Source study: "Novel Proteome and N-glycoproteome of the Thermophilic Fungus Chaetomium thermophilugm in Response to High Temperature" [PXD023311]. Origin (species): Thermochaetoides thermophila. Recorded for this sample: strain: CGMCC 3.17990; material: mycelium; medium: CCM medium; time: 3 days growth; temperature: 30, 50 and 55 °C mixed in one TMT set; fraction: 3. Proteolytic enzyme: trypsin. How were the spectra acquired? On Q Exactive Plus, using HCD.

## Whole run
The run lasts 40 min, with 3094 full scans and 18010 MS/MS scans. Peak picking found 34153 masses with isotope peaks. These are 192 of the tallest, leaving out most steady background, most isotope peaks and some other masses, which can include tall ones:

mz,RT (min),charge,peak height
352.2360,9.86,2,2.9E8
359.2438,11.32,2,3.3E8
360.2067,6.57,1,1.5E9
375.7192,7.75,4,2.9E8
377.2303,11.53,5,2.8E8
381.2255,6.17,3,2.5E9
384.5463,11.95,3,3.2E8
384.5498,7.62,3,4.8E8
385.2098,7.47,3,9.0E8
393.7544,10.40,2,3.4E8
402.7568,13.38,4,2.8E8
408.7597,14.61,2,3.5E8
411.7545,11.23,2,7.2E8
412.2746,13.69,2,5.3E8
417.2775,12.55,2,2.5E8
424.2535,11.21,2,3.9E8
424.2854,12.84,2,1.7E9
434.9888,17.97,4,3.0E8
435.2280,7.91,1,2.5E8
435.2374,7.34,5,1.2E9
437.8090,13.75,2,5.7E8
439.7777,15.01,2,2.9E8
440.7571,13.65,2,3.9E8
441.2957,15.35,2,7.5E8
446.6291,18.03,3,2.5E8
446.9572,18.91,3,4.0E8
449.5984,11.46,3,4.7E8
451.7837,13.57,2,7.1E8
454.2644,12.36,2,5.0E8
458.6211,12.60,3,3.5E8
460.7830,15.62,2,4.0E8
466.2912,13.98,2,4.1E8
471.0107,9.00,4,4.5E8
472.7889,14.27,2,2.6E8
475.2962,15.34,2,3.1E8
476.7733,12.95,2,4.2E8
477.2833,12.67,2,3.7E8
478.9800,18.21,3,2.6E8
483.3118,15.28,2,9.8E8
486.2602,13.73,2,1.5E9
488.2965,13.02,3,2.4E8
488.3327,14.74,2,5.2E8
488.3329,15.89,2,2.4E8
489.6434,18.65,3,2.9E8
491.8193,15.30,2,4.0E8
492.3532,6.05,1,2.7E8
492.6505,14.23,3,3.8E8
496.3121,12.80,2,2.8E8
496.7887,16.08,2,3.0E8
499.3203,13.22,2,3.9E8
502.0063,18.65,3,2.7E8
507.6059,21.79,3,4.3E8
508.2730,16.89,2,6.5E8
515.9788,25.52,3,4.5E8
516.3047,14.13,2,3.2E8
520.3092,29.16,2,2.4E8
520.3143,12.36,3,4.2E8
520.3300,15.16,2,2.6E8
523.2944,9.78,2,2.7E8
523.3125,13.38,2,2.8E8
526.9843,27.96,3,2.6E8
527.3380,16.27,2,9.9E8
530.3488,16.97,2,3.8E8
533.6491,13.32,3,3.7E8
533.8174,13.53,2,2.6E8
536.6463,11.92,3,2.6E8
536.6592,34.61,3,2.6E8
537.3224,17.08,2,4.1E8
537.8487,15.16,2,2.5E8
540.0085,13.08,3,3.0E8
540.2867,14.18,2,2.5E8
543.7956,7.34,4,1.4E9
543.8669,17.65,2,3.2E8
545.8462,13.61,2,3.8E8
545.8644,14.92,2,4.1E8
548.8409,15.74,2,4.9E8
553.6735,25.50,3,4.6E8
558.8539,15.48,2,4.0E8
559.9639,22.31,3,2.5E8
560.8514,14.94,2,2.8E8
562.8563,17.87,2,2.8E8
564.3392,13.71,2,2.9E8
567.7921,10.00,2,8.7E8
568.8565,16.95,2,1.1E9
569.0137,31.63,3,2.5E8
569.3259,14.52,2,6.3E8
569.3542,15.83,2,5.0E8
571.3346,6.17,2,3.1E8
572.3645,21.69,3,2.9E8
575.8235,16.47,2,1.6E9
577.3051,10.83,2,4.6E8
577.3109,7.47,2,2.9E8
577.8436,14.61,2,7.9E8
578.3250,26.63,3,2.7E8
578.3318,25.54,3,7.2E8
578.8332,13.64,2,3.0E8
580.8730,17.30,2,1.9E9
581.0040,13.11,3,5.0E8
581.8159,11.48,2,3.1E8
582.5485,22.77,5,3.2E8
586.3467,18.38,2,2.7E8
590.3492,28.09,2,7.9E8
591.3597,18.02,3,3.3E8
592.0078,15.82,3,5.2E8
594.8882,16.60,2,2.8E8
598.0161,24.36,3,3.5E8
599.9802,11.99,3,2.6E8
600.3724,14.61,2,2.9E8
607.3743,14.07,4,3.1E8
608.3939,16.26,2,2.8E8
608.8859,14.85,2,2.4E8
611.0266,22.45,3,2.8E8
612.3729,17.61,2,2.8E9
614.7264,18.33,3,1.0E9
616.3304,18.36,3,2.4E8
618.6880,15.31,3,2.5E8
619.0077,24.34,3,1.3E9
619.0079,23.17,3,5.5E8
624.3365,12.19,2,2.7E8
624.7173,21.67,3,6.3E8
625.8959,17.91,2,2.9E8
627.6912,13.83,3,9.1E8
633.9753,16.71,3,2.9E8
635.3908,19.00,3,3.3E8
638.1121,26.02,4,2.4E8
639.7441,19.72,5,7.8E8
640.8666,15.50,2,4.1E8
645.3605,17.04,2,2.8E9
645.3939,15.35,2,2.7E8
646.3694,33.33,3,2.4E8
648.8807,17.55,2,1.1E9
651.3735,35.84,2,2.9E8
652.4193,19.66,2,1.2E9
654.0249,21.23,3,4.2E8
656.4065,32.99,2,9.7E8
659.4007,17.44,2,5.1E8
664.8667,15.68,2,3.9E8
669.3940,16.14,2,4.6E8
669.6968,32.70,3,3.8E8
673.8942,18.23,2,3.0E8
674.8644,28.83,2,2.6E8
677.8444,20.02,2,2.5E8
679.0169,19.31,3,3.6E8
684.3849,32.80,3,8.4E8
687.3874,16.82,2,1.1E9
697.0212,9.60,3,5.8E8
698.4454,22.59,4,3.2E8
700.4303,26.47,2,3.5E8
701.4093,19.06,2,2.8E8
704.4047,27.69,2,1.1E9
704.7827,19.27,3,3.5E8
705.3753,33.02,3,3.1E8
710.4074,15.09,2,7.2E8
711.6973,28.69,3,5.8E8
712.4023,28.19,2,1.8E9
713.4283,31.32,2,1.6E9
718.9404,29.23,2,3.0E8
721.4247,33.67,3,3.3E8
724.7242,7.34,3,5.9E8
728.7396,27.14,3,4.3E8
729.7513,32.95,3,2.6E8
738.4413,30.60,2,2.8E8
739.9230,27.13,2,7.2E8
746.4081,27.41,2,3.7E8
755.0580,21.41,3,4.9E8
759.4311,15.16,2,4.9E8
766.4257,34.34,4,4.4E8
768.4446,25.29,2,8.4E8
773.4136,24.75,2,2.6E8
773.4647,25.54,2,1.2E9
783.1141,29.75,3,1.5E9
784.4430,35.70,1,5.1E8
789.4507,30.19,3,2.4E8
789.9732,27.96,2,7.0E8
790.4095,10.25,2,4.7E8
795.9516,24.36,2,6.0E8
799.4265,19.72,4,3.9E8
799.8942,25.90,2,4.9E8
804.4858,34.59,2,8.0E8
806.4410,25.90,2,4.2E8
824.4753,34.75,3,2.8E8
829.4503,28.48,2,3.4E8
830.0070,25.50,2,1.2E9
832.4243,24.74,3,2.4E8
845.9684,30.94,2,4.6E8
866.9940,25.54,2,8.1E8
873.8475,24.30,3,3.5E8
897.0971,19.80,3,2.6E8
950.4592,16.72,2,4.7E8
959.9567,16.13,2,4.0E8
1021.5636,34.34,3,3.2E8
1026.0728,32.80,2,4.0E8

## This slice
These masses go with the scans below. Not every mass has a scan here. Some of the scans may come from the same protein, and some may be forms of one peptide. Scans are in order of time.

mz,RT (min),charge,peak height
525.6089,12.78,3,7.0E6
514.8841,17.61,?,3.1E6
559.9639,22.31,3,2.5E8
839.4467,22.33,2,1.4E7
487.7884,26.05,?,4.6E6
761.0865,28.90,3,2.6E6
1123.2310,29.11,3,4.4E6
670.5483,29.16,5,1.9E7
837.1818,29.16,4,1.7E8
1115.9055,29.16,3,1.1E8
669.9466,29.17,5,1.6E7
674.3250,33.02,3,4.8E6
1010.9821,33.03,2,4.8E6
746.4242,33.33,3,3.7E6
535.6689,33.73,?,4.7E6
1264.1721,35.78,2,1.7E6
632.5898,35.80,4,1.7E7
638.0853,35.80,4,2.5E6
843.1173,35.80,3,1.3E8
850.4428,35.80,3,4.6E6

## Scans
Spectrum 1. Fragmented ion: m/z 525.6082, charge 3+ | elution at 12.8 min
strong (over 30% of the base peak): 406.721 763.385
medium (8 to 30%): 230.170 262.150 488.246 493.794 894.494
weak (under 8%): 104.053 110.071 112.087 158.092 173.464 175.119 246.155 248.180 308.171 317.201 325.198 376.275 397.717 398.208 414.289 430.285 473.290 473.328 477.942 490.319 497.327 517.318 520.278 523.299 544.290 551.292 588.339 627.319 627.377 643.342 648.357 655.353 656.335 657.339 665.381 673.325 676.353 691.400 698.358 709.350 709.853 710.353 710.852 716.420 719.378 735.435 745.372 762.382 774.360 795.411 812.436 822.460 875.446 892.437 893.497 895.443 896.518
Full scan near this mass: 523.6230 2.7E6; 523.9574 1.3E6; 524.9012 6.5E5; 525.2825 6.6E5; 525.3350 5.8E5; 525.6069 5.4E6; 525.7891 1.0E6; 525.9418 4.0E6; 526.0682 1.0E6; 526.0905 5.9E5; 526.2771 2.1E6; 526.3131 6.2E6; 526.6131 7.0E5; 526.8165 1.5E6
Explained peaks: 175.119 y1 +R, 262.150 y2 +S, 488.246 y4 +PE, 812.436 y7 +PAR, 406.721 y7++, 317.201 b1 +[+229.1629]-S, 430.285 b2 +L, 517.318 b3 +S, 648.357 b4 +M, 763.385 b5 +D, 544.290 b8++ +PAR, 657.339 b10++ +PE, 158.092 y1-NH3, 627.319 y5-NH3, 698.358 y6-NH3, 795.411 y7-NH3, 397.717 y7-H2O++, 398.208 y7-NH3++, 745.372 b5-H2O, 325.198 int PAR, 551.292 int PARPE, 104.053 immonium M, 112.087 immonium R-NH3, 230.170 whole tag
Top hit: [+229.1629]-SLSMDPARPESR (prob. 99%)

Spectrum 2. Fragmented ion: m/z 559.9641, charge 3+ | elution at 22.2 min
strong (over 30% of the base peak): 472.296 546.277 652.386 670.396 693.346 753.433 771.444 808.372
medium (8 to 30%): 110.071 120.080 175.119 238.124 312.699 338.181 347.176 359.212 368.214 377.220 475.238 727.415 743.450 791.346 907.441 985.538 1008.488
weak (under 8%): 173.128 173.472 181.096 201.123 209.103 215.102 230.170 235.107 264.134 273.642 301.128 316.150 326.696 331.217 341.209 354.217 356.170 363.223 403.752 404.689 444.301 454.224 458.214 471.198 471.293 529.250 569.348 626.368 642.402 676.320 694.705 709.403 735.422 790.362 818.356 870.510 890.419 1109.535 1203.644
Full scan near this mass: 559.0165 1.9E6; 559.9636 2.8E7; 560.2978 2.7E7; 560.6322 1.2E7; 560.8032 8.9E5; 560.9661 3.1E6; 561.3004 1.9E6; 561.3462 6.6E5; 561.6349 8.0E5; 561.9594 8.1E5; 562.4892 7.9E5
Explained peaks: 175.119 y1 +R, 338.181 y2 +Y, 475.238 y3 +H, 238.124 y3++, 546.277 y4 +A, 273.642 y4++, 693.346 y5 +F, 347.176 y5++, 808.372 y6 +D, 404.689 y6++, 907.441 y7 +V, 454.224 y7++, 1008.488 y8 +T, 1109.535 y9 +T, 359.212 b1 +[+229.1629]-E, 472.296 b2 +L, 569.348 b3 +P, 670.396 b4 +T, 771.444 b5 +T, 870.510 b6 +V, 985.538 b7 +D, 1203.644 b9 +FA, 458.214 y3-NH3, 529.250 y4-NH3, 676.320 y5-NH3, 790.362 y6-H2O, 791.346 y6-NH3, 890.419 y7-NH3, 652.386 b4-H2O, 753.433 b5-H2O, 331.217 a1, 444.301 a2, 642.402 a4, 743.450 a5, 173.128 int TV-CO, 201.123 int TV, 209.103 int AH, 215.102 int VD, 301.128 int HY, 316.150 int TVD, 356.170 int FAH, 471.198 int DFAH, 110.071 immonium H, 120.080 immonium F, 230.170 whole tag
Top hit: [+229.1629]-ELPTTVDFAHYR (prob. 99%)

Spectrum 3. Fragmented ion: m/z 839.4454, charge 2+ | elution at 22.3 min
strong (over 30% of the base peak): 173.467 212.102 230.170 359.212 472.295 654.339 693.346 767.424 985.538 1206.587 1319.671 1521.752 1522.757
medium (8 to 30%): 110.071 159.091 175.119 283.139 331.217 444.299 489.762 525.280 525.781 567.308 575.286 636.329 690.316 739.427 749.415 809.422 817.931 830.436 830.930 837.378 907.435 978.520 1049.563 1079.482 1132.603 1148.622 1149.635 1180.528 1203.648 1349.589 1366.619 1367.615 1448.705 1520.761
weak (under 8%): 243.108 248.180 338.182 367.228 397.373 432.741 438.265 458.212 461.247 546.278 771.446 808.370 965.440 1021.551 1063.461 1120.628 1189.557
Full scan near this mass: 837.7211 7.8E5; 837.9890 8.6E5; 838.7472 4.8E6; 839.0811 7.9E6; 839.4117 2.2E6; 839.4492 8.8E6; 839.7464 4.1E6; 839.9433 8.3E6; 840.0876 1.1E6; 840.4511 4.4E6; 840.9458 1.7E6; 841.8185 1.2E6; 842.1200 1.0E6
Same neutral mass as scan 2, in a different charge state and at about the same time. Recurring here: that scan's b7, b9, y1, y2, y4, y5, y6 and y7.
Explained peaks: 175.119 y1 +R, 338.182 y2 +Y, 546.278 y4 +AH, 693.346 y5 +F, 808.370 y6 +D, 907.435 y7 +V, 1206.587 y10 +PTT, 1319.671 y11 +L, 359.212 b1 +[+229.1629]-E, 472.295 b2 +L, 771.446 b5 +PTT, 985.538 b7 +VD, 1132.603 b8 +F, 1203.648 b9 +A, 458.212 y3-NH3, 1189.557 y10-NH3, 331.217 a1, 444.299 a2, 830.436 parent-H2O++, 830.930 parent-NH3++, 110.071 immonium H, 230.170 whole tag
Top hit: [+229.1629]-ELPTTVDFAHYR (prob. 99%)
Apparently also in the isolation window: [+229.1629]-HAESLPNAVWTNQFDNTANR [z=3] - 438.265 b2, 461.247 y4, 567.308 b3, 575.286 y5, 654.339 b4, 690.316 y6, 767.424 b5, 837.378 y7, 965.440 y8, 978.520 b7, 1079.482 y9, 1148.622 b9, 1180.528 y10, 1366.619 y11

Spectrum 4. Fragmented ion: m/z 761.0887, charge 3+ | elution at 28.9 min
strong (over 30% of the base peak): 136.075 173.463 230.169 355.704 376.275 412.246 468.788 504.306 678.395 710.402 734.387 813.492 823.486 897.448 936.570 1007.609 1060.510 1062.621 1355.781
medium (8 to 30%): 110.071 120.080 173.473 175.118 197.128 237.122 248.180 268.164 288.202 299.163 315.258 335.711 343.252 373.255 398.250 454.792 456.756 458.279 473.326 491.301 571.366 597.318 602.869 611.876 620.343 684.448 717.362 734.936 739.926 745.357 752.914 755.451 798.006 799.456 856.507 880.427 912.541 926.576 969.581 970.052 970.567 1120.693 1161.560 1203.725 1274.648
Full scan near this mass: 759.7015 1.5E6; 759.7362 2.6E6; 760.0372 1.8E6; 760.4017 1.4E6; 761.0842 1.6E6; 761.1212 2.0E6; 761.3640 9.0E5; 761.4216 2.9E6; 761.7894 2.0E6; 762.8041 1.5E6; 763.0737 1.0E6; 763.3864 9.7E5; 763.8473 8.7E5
Explained peaks: 376.275 y1 +K[+229.1629], 491.301 y2 +D, 620.343 y3 +E, 734.387 y4 +N, 897.448 y5 +Y, 1060.510 y6 +Y, 1161.560 y7 +T, 1274.648 y8 +I, 597.318 b3 +[+229.1629]-HTE, 299.163 b3++, 710.402 b4 +L, 355.704 b4++, 823.486 b5 +L, 412.246 b5++, 936.570 b6 +I, 468.788 b6++, 1007.609 b7 +A, 504.306 b7++, 1120.693 b8 +I, 717.362 y4-NH3, 880.427 y5-NH3, 1203.725 b9-H2O, 110.071 immonium H, 136.075 immonium Y, 230.169 whole tag
Top hit: [+229.1629]-HTELLIAITYYNEDK[+229.1629] (prob. 99%)

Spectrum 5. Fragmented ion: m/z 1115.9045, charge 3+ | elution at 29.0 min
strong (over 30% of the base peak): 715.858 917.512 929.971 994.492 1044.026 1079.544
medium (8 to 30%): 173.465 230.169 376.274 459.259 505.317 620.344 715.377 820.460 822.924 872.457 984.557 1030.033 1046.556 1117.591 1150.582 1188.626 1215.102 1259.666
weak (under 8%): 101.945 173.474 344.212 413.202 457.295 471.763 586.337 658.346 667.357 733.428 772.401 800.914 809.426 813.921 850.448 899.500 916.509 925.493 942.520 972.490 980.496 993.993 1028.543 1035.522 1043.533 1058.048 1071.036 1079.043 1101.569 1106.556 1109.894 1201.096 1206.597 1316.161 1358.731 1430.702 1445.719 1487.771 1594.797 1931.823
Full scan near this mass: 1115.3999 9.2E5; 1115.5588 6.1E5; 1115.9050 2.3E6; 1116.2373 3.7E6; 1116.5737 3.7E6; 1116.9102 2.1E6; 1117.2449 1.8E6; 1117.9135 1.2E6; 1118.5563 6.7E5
Explained peaks: 376.274 y1 +K[+229.1629], 505.317 y2 +E, 620.344 y3 +D, 733.428 y4 +I, 820.460 y5 +S, 917.512 y6 +P, 459.259 y6++, 1046.556 y7 +E, 1117.591 y8 +A, 1188.626 y9 +A, 1259.666 y10 +A, 1358.731 y11 +V, 1487.771 y12 +E, 1316.161 y22++, 344.212 b1 +[+229.1629]-N, 457.295 b2 +I, 586.337 b3 +E, 715.377 b4 +E, 942.520 b6 +AR, 471.763 b6++, 658.346 b9++ +PFE, 1430.702 b10 +D, 715.858 b10++, 772.401 b11++ +L, 822.924 b12++ +T, 872.457 b13++ +V, 929.971 b14++ +D, 994.492 b15++ +E, 1044.026 b16++ +V, 1079.544 b17++ +A, 1150.582 b19++ +AA, 1215.102 b20++ +E, 899.500 y6-H2O, 1028.543 y7-H2O, 925.493 b6-NH3, 813.921 b12-H2O++, 1035.522 b16-NH3++, 1071.036 b17-NH3++, 1106.556 b18-NH3++, 1206.597 b20-NH3++, 1109.894 parent-H2O+++, 413.202 int PSID, 230.169 whole tag
Top hit: [+229.1629]-NIEEARPFEDLTVDEVAAAEPSIDEK[+229.1629] (prob. 99%)

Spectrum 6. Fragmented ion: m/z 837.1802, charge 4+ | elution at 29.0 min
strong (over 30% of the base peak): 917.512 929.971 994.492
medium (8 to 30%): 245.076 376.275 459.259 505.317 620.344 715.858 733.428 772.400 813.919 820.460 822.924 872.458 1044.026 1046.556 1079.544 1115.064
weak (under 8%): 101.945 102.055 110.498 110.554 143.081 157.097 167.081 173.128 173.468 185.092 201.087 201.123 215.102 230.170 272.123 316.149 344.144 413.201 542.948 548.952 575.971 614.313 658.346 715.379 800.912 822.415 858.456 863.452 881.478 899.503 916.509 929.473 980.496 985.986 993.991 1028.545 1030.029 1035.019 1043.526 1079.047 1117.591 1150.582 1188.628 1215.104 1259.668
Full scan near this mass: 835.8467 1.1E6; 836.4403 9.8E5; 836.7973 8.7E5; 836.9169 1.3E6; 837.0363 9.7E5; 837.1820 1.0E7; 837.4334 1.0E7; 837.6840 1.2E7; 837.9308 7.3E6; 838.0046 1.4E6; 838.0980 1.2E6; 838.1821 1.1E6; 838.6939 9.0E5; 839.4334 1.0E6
Same neutral mass as scan 5, at another charge and at about the same time. The peaks in common include that scan's y4, y5, y6, y6++, y7, y8, y9 and y10.
Explained peaks: 376.275 y1 +K[+229.1629], 505.317 y2 +E, 620.344 y3 +D, 733.428 y4 +I, 820.460 y5 +S, 917.512 y6 +P, 459.259 y6++, 1046.556 y7 +E, 1117.591 y8 +A, 1188.628 y9 +A, 1259.668 y10 +A, 715.379 b4, 658.346 b9++, 715.858 b10++ +D, 772.400 b11++ +L, 822.924 b12++ +T, 872.458 b13++ +V, 929.971 b14++ +D, 994.492 b15++ +E, 1044.026 b16++ +V, 1079.544 b17++ +A, 1115.064 b18++ +A, 1150.582 b19++ +A, 1215.104 b20++ +E, 899.503 y6-H2O, 1028.545 y7-H2O, 813.919 b12-H2O++, 863.452 b13-H2O++, 985.986 b15-NH3++, 1035.019 b16-H2O++, 143.081 int AA, 157.097 int PS-CO, 167.081 int PS-H2O, 173.128 int TV-CO, 185.092 int PS, 201.087 int EA, 201.123 int TV, 215.102 int VD, 245.076 int ED, 272.123 int AAE, 316.149 int TVD, 344.144 int VDE, 413.201 int PSID, 102.055 immonium E, 230.170 whole tag
Top hit: [+229.1629]-NIEEARPFEDLTVDEVAAAEPSIDEK[+229.1629] (prob. 99%)

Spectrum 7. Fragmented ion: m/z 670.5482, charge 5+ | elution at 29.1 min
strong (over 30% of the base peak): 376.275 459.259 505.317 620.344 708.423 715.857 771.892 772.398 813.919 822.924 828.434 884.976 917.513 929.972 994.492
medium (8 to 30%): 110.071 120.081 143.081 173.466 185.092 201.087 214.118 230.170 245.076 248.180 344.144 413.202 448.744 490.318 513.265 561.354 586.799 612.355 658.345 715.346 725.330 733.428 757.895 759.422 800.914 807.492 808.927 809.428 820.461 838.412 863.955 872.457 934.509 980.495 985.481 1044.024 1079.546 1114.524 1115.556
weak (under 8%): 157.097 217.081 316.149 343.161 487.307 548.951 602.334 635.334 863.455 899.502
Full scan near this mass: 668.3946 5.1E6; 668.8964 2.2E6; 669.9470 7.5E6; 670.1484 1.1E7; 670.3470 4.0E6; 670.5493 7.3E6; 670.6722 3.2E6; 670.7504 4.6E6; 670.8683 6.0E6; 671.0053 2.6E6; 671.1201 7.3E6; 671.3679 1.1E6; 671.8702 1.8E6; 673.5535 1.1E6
Explained peaks: 376.275 y1 +K[+229.1629], 505.317 y2 +E, 620.344 y3 +D, 733.428 y4 +I, 820.461 y5 +S, 917.513 y6 +P, 459.259 y6++, 658.345 b9++, 715.857 b10++ +D, 772.398 b11++ +L, 822.924 b12++ +T, 872.457 b13++ +V, 929.972 b14++ +D, 994.492 b15++ +E, 1044.024 b16++ +V, 1079.546 b17++ +A, 487.307 y2-H2O, 602.334 y3-H2O, 899.502 y6-H2O, 813.919 b12-H2O++, 863.455 b13-H2O++, 985.481 b15-H2O++, 143.081 int AA, 157.097 int PS-CO, 185.092 int PS, 201.087 int EA, 214.118 int AAA, 217.081 int ED-CO, 245.076 int ED, 316.149 int TVD, 343.161 int AAAE, 344.144 int VDE, 413.202 int PSID, 120.081 immonium F, 230.170 whole tag, 863.955 b13-H2O++ isotope
Top hit: [+229.1629]-NIEEARPFEDLTVDEVAAAEPSIDEK[+229.1629] as its M+3 isotope (prob. 99%)

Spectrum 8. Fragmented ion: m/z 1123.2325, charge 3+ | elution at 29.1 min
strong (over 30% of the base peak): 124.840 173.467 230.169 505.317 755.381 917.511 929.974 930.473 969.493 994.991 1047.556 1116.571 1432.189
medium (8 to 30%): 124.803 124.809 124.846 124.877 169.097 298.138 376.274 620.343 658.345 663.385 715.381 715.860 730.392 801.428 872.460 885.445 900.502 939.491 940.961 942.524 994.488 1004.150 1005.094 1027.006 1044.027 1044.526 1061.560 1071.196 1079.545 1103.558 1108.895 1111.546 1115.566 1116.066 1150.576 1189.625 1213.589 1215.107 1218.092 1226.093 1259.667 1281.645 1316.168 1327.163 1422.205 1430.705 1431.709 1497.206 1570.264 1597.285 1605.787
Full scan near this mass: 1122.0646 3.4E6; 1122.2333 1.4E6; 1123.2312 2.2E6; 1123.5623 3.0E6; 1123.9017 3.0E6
Compared with scan 6, the neutral mass is about 21.98 Da heavier. Recurring here: scan 6's b15++, b16++, b17++, b19++, y1, y2, y3 and y6. Moved by the same mass, divided by the ion's charge: that scan's b20++ to 1226.093, y10 to 1281.645.
Explained peaks: 376.274 y1 +K[+229.1629], 505.317 y2 +E, 620.343 y3 +D, 917.511 y6 +PSI, 1281.645 y10, 755.381 y12++ +EV, 969.493 y16++, 1027.006 y17++ +D, 1213.589 y20++ +PFE, 1327.163 y22++ +AR, 715.381 b4, 942.524 b6 +AR, 658.345 b9++ +PFE, 1430.705 b10 +D, 715.860 b10++, 872.460 b13++ +LTV, 929.974 b14++ +D, 994.488 b15++ +E, 1044.027 b16++ +V, 1079.545 b17++ +A, 1150.576 b19++ +AA, 1226.093 b20++ +E[+21.9819], 1432.189 b24++, 230.169 whole tag, 930.473 b14++ isotope, 994.991 b15++ isotope, 1044.526 b16++ isotope, 1431.709 b10 isotope
Top hit: [+229.1629]-NIEEARPFEDLTVDEVAAAEPSIDEK[+229.1629] with a sodium ion in place of a proton (+21.982 Da) (unlocalised) (prob. 90%)

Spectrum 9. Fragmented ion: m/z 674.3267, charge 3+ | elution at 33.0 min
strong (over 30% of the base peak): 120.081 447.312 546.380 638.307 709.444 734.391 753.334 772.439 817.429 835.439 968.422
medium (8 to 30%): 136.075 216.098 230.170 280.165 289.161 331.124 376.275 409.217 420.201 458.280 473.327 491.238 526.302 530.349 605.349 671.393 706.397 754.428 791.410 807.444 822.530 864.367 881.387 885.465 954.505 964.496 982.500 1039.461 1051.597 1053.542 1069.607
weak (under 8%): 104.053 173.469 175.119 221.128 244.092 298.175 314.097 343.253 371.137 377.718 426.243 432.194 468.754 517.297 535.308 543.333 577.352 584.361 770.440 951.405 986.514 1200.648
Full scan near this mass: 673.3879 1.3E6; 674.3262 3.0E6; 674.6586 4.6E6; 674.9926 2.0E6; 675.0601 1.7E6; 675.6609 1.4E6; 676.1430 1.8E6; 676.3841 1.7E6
Explained peaks: 175.119 y1 +R, 289.161 y3 +GG, 420.201 y4 +M, 491.238 y5 +A, 638.307 y6 +F, 753.334 y7 +D, 881.387 y8 +Q, 968.422 y9 +S, 1039.461 y10 +A, 343.253 b1 +[+229.1629]-L, 458.280 b2 +D, 605.349 b3 +F, 734.391 b4 +E, 835.439 b5 +T, 982.500 b6 +F, 1053.542 b7 +A, 864.367 y8-NH3, 432.194 y8-H2O++, 951.405 y9-NH3, 817.429 b5-H2O, 964.496 b6-H2O, 577.352 a3, 706.397 a4, 807.444 a5, 954.505 a6, 216.098 int SQ, 244.092 int QD, 331.124 int SQD, 104.053 immonium M, 120.081 immonium F, 230.170 whole tag
Top hit: [+229.1629]-LDFETFASQDFAMGGR (prob. 99%)
Apparently also in the isolation window: [+229.1629]-LAEQTPLSMLYVAK[+229.1629] [z=3] - 376.275 y1, 447.312 y2, 543.333 b3, 546.380 y3, 671.393 b4, 709.444 y4, 772.439 b5, 822.530 y5, 1069.607 b8, 1200.648 b9

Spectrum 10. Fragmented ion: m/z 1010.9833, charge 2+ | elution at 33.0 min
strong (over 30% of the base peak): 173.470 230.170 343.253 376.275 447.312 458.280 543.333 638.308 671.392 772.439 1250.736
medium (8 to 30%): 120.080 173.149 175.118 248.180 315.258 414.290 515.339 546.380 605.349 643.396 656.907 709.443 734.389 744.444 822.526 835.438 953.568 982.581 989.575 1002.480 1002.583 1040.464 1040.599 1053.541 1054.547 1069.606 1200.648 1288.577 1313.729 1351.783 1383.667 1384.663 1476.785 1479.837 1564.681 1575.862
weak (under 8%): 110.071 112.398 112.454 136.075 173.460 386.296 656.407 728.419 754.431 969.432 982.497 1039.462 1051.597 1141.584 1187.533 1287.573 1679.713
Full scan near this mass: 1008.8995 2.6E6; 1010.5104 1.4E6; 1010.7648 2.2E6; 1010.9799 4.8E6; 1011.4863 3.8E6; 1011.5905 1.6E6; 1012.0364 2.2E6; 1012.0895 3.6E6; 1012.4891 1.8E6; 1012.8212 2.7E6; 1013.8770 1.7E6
The same neutral mass as scan 9, at another charge and at about the same time. The peaks in common include scan 9's b3, b4, b5, b6, b7, y1, y6 and y10.
Explained peaks: 175.118 y1 +R, 638.308 y6, 1039.462 y10, 1287.573 y12 +TF, 343.253 b1 +[+229.1629]-L, 458.280 b2 +D, 605.349 b3 +F, 734.389 b4 +E, 835.438 b5 +T, 982.497 b6 +F, 1053.541 b7 +A, 1383.667 b10 +SQD, 315.258 a1, 1002.480 parent-NH3++, 120.080 immonium F, 230.170 whole tag, 1040.464 y10 isotope, 1054.547 b7 isotope, 1384.663 b10 isotope
Top hit: [+229.1629]-LDFETFASQDFAMGGR (prob. 99%)
Apparently also in the isolation window: [+229.1629]-LAEQTPLSMLYVAK[+229.1629] [z=2] - 376.275 y1, 414.290 b2, 447.312 y2, 543.333 b3, 546.380 y3, 671.392 b4, 709.443 y4, 772.439 b5, 822.526 y5, 953.568 y6, 982.581 b7, 1040.599 y7, 1069.606 b8, 1200.648 b9, 1250.736 y9, 1313.729 b10, 1351.783 y10, 1476.785 b11, 1479.837 y11, 1575.862 b12

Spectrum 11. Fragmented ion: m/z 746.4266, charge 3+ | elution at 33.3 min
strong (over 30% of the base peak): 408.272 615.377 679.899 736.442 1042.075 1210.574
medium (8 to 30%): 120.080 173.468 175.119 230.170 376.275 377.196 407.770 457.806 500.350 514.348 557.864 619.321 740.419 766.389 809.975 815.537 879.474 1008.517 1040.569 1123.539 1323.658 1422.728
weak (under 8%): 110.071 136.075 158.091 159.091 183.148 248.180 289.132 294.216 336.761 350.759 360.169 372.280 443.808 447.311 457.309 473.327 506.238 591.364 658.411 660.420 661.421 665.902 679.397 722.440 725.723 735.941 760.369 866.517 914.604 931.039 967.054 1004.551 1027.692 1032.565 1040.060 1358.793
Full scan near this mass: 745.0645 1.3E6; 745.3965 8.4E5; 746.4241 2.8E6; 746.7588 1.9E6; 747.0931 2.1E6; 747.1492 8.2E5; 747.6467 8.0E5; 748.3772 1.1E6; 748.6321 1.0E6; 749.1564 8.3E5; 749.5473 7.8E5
Explained peaks: 175.119 y1 +R, 377.196 y3 +AM, 506.238 y4 +E, 619.321 y5 +I, 766.389 y6 +F, 879.474 y7 +L, 1008.517 y8 +E, 1123.539 y9 +N[+0.9840], 1210.574 y10 +S, 1323.658 y11 +I, 1422.728 y12 +V, 294.216 b1++ +[+229.1629]-K[+229.1629], 350.759 b2++ +L, 815.537 b3 +D, 408.272 b3++, 914.604 b4 +V, 457.806 b4++, 1027.692 b5 +I, 514.348 b5++, 557.864 b6++ +S, 615.377 b7++ +N[+0.9840], 1358.793 b8 +E, 679.899 b8++, 736.442 b9++ +L, 809.975 b10++ +F, 866.517 b11++ +I, 931.039 b12++ +E, 158.091 y1-NH3, 289.132 y2-NH3, 360.169 y3-NH3, 760.369 y13-H2O++, 740.419 parent-H2O+++, 120.080 immonium F, 230.170 whole tag
Top hit: [+229.1629]-K[+229.1629]LDVISN[+0.9840]ELFIEAMR (prob. 99%)

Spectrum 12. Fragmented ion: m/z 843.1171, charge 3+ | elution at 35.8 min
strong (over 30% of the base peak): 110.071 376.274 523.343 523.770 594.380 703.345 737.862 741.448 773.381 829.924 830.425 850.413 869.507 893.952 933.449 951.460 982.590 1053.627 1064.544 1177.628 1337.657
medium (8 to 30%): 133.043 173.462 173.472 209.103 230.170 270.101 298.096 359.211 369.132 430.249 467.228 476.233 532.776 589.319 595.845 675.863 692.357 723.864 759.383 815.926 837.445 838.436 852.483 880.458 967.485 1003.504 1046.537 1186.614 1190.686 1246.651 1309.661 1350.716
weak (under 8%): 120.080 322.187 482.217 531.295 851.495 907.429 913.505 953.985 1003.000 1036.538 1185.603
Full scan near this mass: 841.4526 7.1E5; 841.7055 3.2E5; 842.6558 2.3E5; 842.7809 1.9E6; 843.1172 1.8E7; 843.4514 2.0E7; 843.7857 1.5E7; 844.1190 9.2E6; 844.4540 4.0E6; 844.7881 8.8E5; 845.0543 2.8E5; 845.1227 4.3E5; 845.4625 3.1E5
Explained peaks: 376.274 y1 +K[+229.1629], 523.343 y2 +F, 594.380 y3 +A, 741.448 y4 +F, 869.507 y5 +Q, 982.590 y6 +L, 1053.627 y7 +A, 1190.686 y8 +H, 595.845 y8++, 1350.716 y9 +C[+57.0215], 675.863 y9++, 359.211 b1 +[+229.1629]-E, 430.249 b2 +A, 531.295 b3 +T, 703.345 b5 +GD, 850.413 b6 +F, 951.460 b7 +T, 1064.544 b8 +L, 1177.628 b9 +L, 1337.657 b10 +C[+57.0215], 737.862 b11++ +H, 773.381 b12++ +A, 829.924 b13++ +L, 893.952 b14++ +Q, 967.485 b15++ +F, 1003.000 b16++ +A, 852.483 y5-NH3, 933.449 b7-H2O, 1046.537 b8-H2O, 1309.661 a10, 837.445 parent-NH3+++, 209.103 int HA, 270.101 int C[+57.0215]H-CO, 298.096 int C[+57.0215]H, 322.187 int HAL, 369.132 int C[+57.0215]HA, 482.217 int LC[+57.0215]HA, 110.071 immonium H, 120.080 immonium F, 133.043 immonium C(cam), 230.170 whole tag, 830.425 b13++ isotope, 1003.504 b16++ isotope
Top hit: [+229.1629]-EATGDFTLLC[+57.0215]HALQFAFK[+229.1629] (prob. 99%)

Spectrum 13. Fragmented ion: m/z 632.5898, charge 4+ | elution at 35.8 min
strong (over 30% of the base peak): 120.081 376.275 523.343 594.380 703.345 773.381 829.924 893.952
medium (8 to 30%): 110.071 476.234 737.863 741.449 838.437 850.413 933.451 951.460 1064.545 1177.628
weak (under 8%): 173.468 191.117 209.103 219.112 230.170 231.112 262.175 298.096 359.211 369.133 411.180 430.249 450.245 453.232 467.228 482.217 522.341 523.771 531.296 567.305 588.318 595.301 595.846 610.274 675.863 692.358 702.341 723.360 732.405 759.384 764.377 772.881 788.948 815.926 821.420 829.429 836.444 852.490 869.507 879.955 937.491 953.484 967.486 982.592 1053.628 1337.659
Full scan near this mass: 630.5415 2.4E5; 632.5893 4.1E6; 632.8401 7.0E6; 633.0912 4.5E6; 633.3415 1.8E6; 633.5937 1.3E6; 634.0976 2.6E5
The same neutral mass as scan 12, in a different charge state and at about the same time. Recurring here: that scan's y2, y3, y4, y5, y6, y7, y8++ and y9++.
Explained peaks: 376.275 y1 +K[+229.1629], 523.343 y2 +F, 262.175 y2++, 594.380 y3 +A, 741.449 y4 +F, 869.507 y5 +Q, 982.592 y6 +L, 1053.628 y7 +A, 595.846 y8++ +H, 675.863 y9++ +C[+57.0215], 732.405 y10++ +L, 788.948 y11++ +L, 359.211 b1 +[+229.1629]-E, 430.249 b2 +A, 531.296 b3 +T, 588.318 b4 +G, 703.345 b5 +D, 850.413 b6 +F, 951.460 b7 +T, 1064.545 b8 +L, 1177.628 b9 +L, 1337.659 b10 +C[+57.0215], 737.863 b11++ +H, 773.381 b12++ +A, 829.924 b13++ +L, 893.952 b14++ +Q, 967.486 b15++ +F, 933.451 b7-H2O, 764.377 b12-H2O++, 191.117 int FA-CO, 209.103 int HA, 219.112 int FA, 298.096 int C[+57.0215]H, 369.133 int C[+57.0215]HA, 411.180 int LC[+57.0215]H, 450.245 int HALQ, 482.217 int LC[+57.0215]HA, 110.071 immonium H, 120.081 immonium F, 230.170 whole tag
Top hit: [+229.1629]-EATGDFTLLC[+57.0215]HALQFAFK[+229.1629] (prob. 99%)

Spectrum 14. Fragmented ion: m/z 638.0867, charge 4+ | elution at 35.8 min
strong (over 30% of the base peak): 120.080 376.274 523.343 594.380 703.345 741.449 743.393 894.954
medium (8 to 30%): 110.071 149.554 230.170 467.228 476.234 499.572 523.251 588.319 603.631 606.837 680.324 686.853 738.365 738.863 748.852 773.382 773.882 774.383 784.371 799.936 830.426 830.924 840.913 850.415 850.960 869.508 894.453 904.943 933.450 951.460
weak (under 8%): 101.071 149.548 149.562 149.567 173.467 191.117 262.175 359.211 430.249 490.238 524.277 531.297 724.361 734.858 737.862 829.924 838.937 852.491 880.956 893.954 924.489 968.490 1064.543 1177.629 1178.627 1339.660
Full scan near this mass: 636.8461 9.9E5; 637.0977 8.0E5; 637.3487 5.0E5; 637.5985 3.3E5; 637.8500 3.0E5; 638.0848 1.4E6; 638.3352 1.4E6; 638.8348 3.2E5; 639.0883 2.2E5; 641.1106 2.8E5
Explained peaks: no assignments
Top hit: unknown

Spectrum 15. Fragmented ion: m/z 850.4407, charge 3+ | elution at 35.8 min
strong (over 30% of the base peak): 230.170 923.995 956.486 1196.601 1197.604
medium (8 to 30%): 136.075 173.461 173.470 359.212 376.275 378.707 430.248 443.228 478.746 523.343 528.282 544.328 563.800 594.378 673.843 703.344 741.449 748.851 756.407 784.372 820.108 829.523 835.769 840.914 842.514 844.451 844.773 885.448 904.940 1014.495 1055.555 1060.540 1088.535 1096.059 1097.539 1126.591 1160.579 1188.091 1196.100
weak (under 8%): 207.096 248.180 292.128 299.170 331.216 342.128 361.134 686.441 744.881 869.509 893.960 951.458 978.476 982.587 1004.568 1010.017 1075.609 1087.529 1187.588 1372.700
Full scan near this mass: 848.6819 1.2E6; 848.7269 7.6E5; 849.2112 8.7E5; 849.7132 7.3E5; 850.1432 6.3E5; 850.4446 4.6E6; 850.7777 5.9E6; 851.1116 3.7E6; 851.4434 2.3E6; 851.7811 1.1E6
Explained peaks: no assignments
Top hit: not identified

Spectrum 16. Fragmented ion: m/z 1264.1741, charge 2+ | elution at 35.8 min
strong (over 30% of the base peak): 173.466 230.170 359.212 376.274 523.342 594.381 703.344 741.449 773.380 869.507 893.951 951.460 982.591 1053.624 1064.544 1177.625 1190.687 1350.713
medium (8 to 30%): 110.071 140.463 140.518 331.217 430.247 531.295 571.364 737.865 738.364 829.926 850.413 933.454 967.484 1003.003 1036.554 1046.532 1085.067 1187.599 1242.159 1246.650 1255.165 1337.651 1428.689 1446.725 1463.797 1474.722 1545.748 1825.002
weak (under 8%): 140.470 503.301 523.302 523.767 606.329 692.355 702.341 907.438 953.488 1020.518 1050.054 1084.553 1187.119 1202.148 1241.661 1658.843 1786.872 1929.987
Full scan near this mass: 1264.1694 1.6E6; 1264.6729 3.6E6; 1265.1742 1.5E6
Same neutral mass as scan 13, at another charge and at about the same time. Recurring here: that scan's b15++, y1, y2, y3, y4, y5, y6 and y7.
Explained peaks: 376.274 y1 +K[+229.1629], 523.342 y2 +F, 594.381 y3 +A, 741.449 y4 +F, 869.507 y5 +Q, 982.591 y6 +L, 1053.624 y7 +A, 1190.687 y8 +H, 1350.713 y9 +C[+57.0215], 1463.797 y10 +L, 1825.002 y13 +FTL, 1085.067 y17++, 359.212 b1 +[+229.1629]-E, 430.247 b2 +A, 531.295 b3 +T, 703.344 b5 +GD, 850.413 b6 +F, 951.460 b7 +T, 1064.544 b8 +L, 1177.625 b9 +L, 1337.651 b10 +C[+57.0215], 1474.722 b11 +H, 737.865 b11++, 1545.748 b12 +A, 773.380 b12++, 1658.843 b13 +L, 829.926 b13++, 893.951 b14++ +Q, 967.484 b15++ +F, 1003.003 b16++ +A, 933.454 b7-H2O, 1046.532 b8-H2O, 331.217 a1, 503.301 a3, 1036.554 a8, 1446.725 a11, 1255.165 parent-H2O++, 110.071 immonium H, 230.170 whole tag, 738.364 b11++ isotope
Top hit: [+229.1629]-EATGDFTLLC[+57.0215]HALQFAFK[+229.1629] (prob. 99%)

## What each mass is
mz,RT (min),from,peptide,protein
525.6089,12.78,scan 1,[+229.1629]-SLSMDPARPESR,Uncharacterized protein (G0RZE8)
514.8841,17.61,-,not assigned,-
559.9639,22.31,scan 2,[+229.1629]-ELPTTVDFAHYR,"ATP synthase subunit d, mitochondrial (G0S1Q8)"
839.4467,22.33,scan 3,[+229.1629]-ELPTTVDFAHYR,"ATP synthase subunit d, mitochondrial (G0S1Q8)"
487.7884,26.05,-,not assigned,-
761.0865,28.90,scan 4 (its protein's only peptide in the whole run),[+229.1629]-HTELLIAITYYNEDK[+229.1629],Chitin synthase (G0SDG1) (rests on one peptide)
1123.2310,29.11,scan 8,[+229.1629]-NIEEARPFEDLTVDEVAAAEPSIDEK[+229.1629] with a sodium ion in place of a proton (+21.982 Da); the site is not settled,"ATP synthase subunit d, mitochondrial (G0S1Q8)"
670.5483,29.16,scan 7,[+229.1629]-NIEEARPFEDLTVDEVAAAEPSIDEK[+229.1629] as its M+3 isotope,"ATP synthase subunit d, mitochondrial (G0S1Q8)"
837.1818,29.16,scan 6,[+229.1629]-NIEEARPFEDLTVDEVAAAEPSIDEK[+229.1629],"ATP synthase subunit d, mitochondrial (G0S1Q8)"
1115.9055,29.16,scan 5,[+229.1629]-NIEEARPFEDLTVDEVAAAEPSIDEK[+229.1629],"ATP synthase subunit d, mitochondrial (G0S1Q8)"
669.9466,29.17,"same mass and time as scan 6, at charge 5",[+229.1629]-NIEEARPFEDLTVDEVAAAEPSIDEK[+229.1629],"ATP synthase subunit d, mitochondrial (G0S1Q8)"
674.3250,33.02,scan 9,[+229.1629]-LDFETFASQDFAMGGR,Uncharacterized protein (G0RZE8)
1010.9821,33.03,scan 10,[+229.1629]-LDFETFASQDFAMGGR,Uncharacterized protein (G0RZE8)
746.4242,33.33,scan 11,[+229.1629]-K[+229.1629]LDVISN[+0.9840]ELFIEAMR,"Fructose-1,6-bisphosphatase (G0SAJ0)"
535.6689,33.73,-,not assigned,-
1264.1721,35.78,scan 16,[+229.1629]-EATGDFTLLC[+57.0215]HALQFAFK[+229.1629],"Fructose-1,6-bisphosphatase (G0SAJ0)"
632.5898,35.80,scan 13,[+229.1629]-EATGDFTLLC[+57.0215]HALQFAFK[+229.1629],"Fructose-1,6-bisphosphatase (G0SAJ0)"
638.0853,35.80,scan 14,not assigned,-
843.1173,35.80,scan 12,[+229.1629]-EATGDFTLLC[+57.0215]HALQFAFK[+229.1629],"Fructose-1,6-bisphosphatase (G0SAJ0)"
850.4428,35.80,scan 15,not assigned,-

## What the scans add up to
- Scans 1, 9 and 10: 2 peptides of Uncharacterized protein (CTHT_0002710, G0RZE8, Chaetomium thermophilum). These scans cover residues 199-210 and 214-229 of its 267 residues.
- Scans 2, 3, 5, 6, 7 and 8: 2 peptides of ATP synthase subunit d, mitochondrial (CTHT_0014470, G0S1Q8, Chaetomium thermophilum). These scans cover residues 48-59 and 123-148 of its 173 residues.
- Scans 11, 12, 13 and 16: 2 peptides of Fructose-1,6-bisphosphatase (CTHT_0042460, G0SAJ0, Chaetomium thermophilum). These scans cover residues 35-52 and 82-96 of its 354 residues.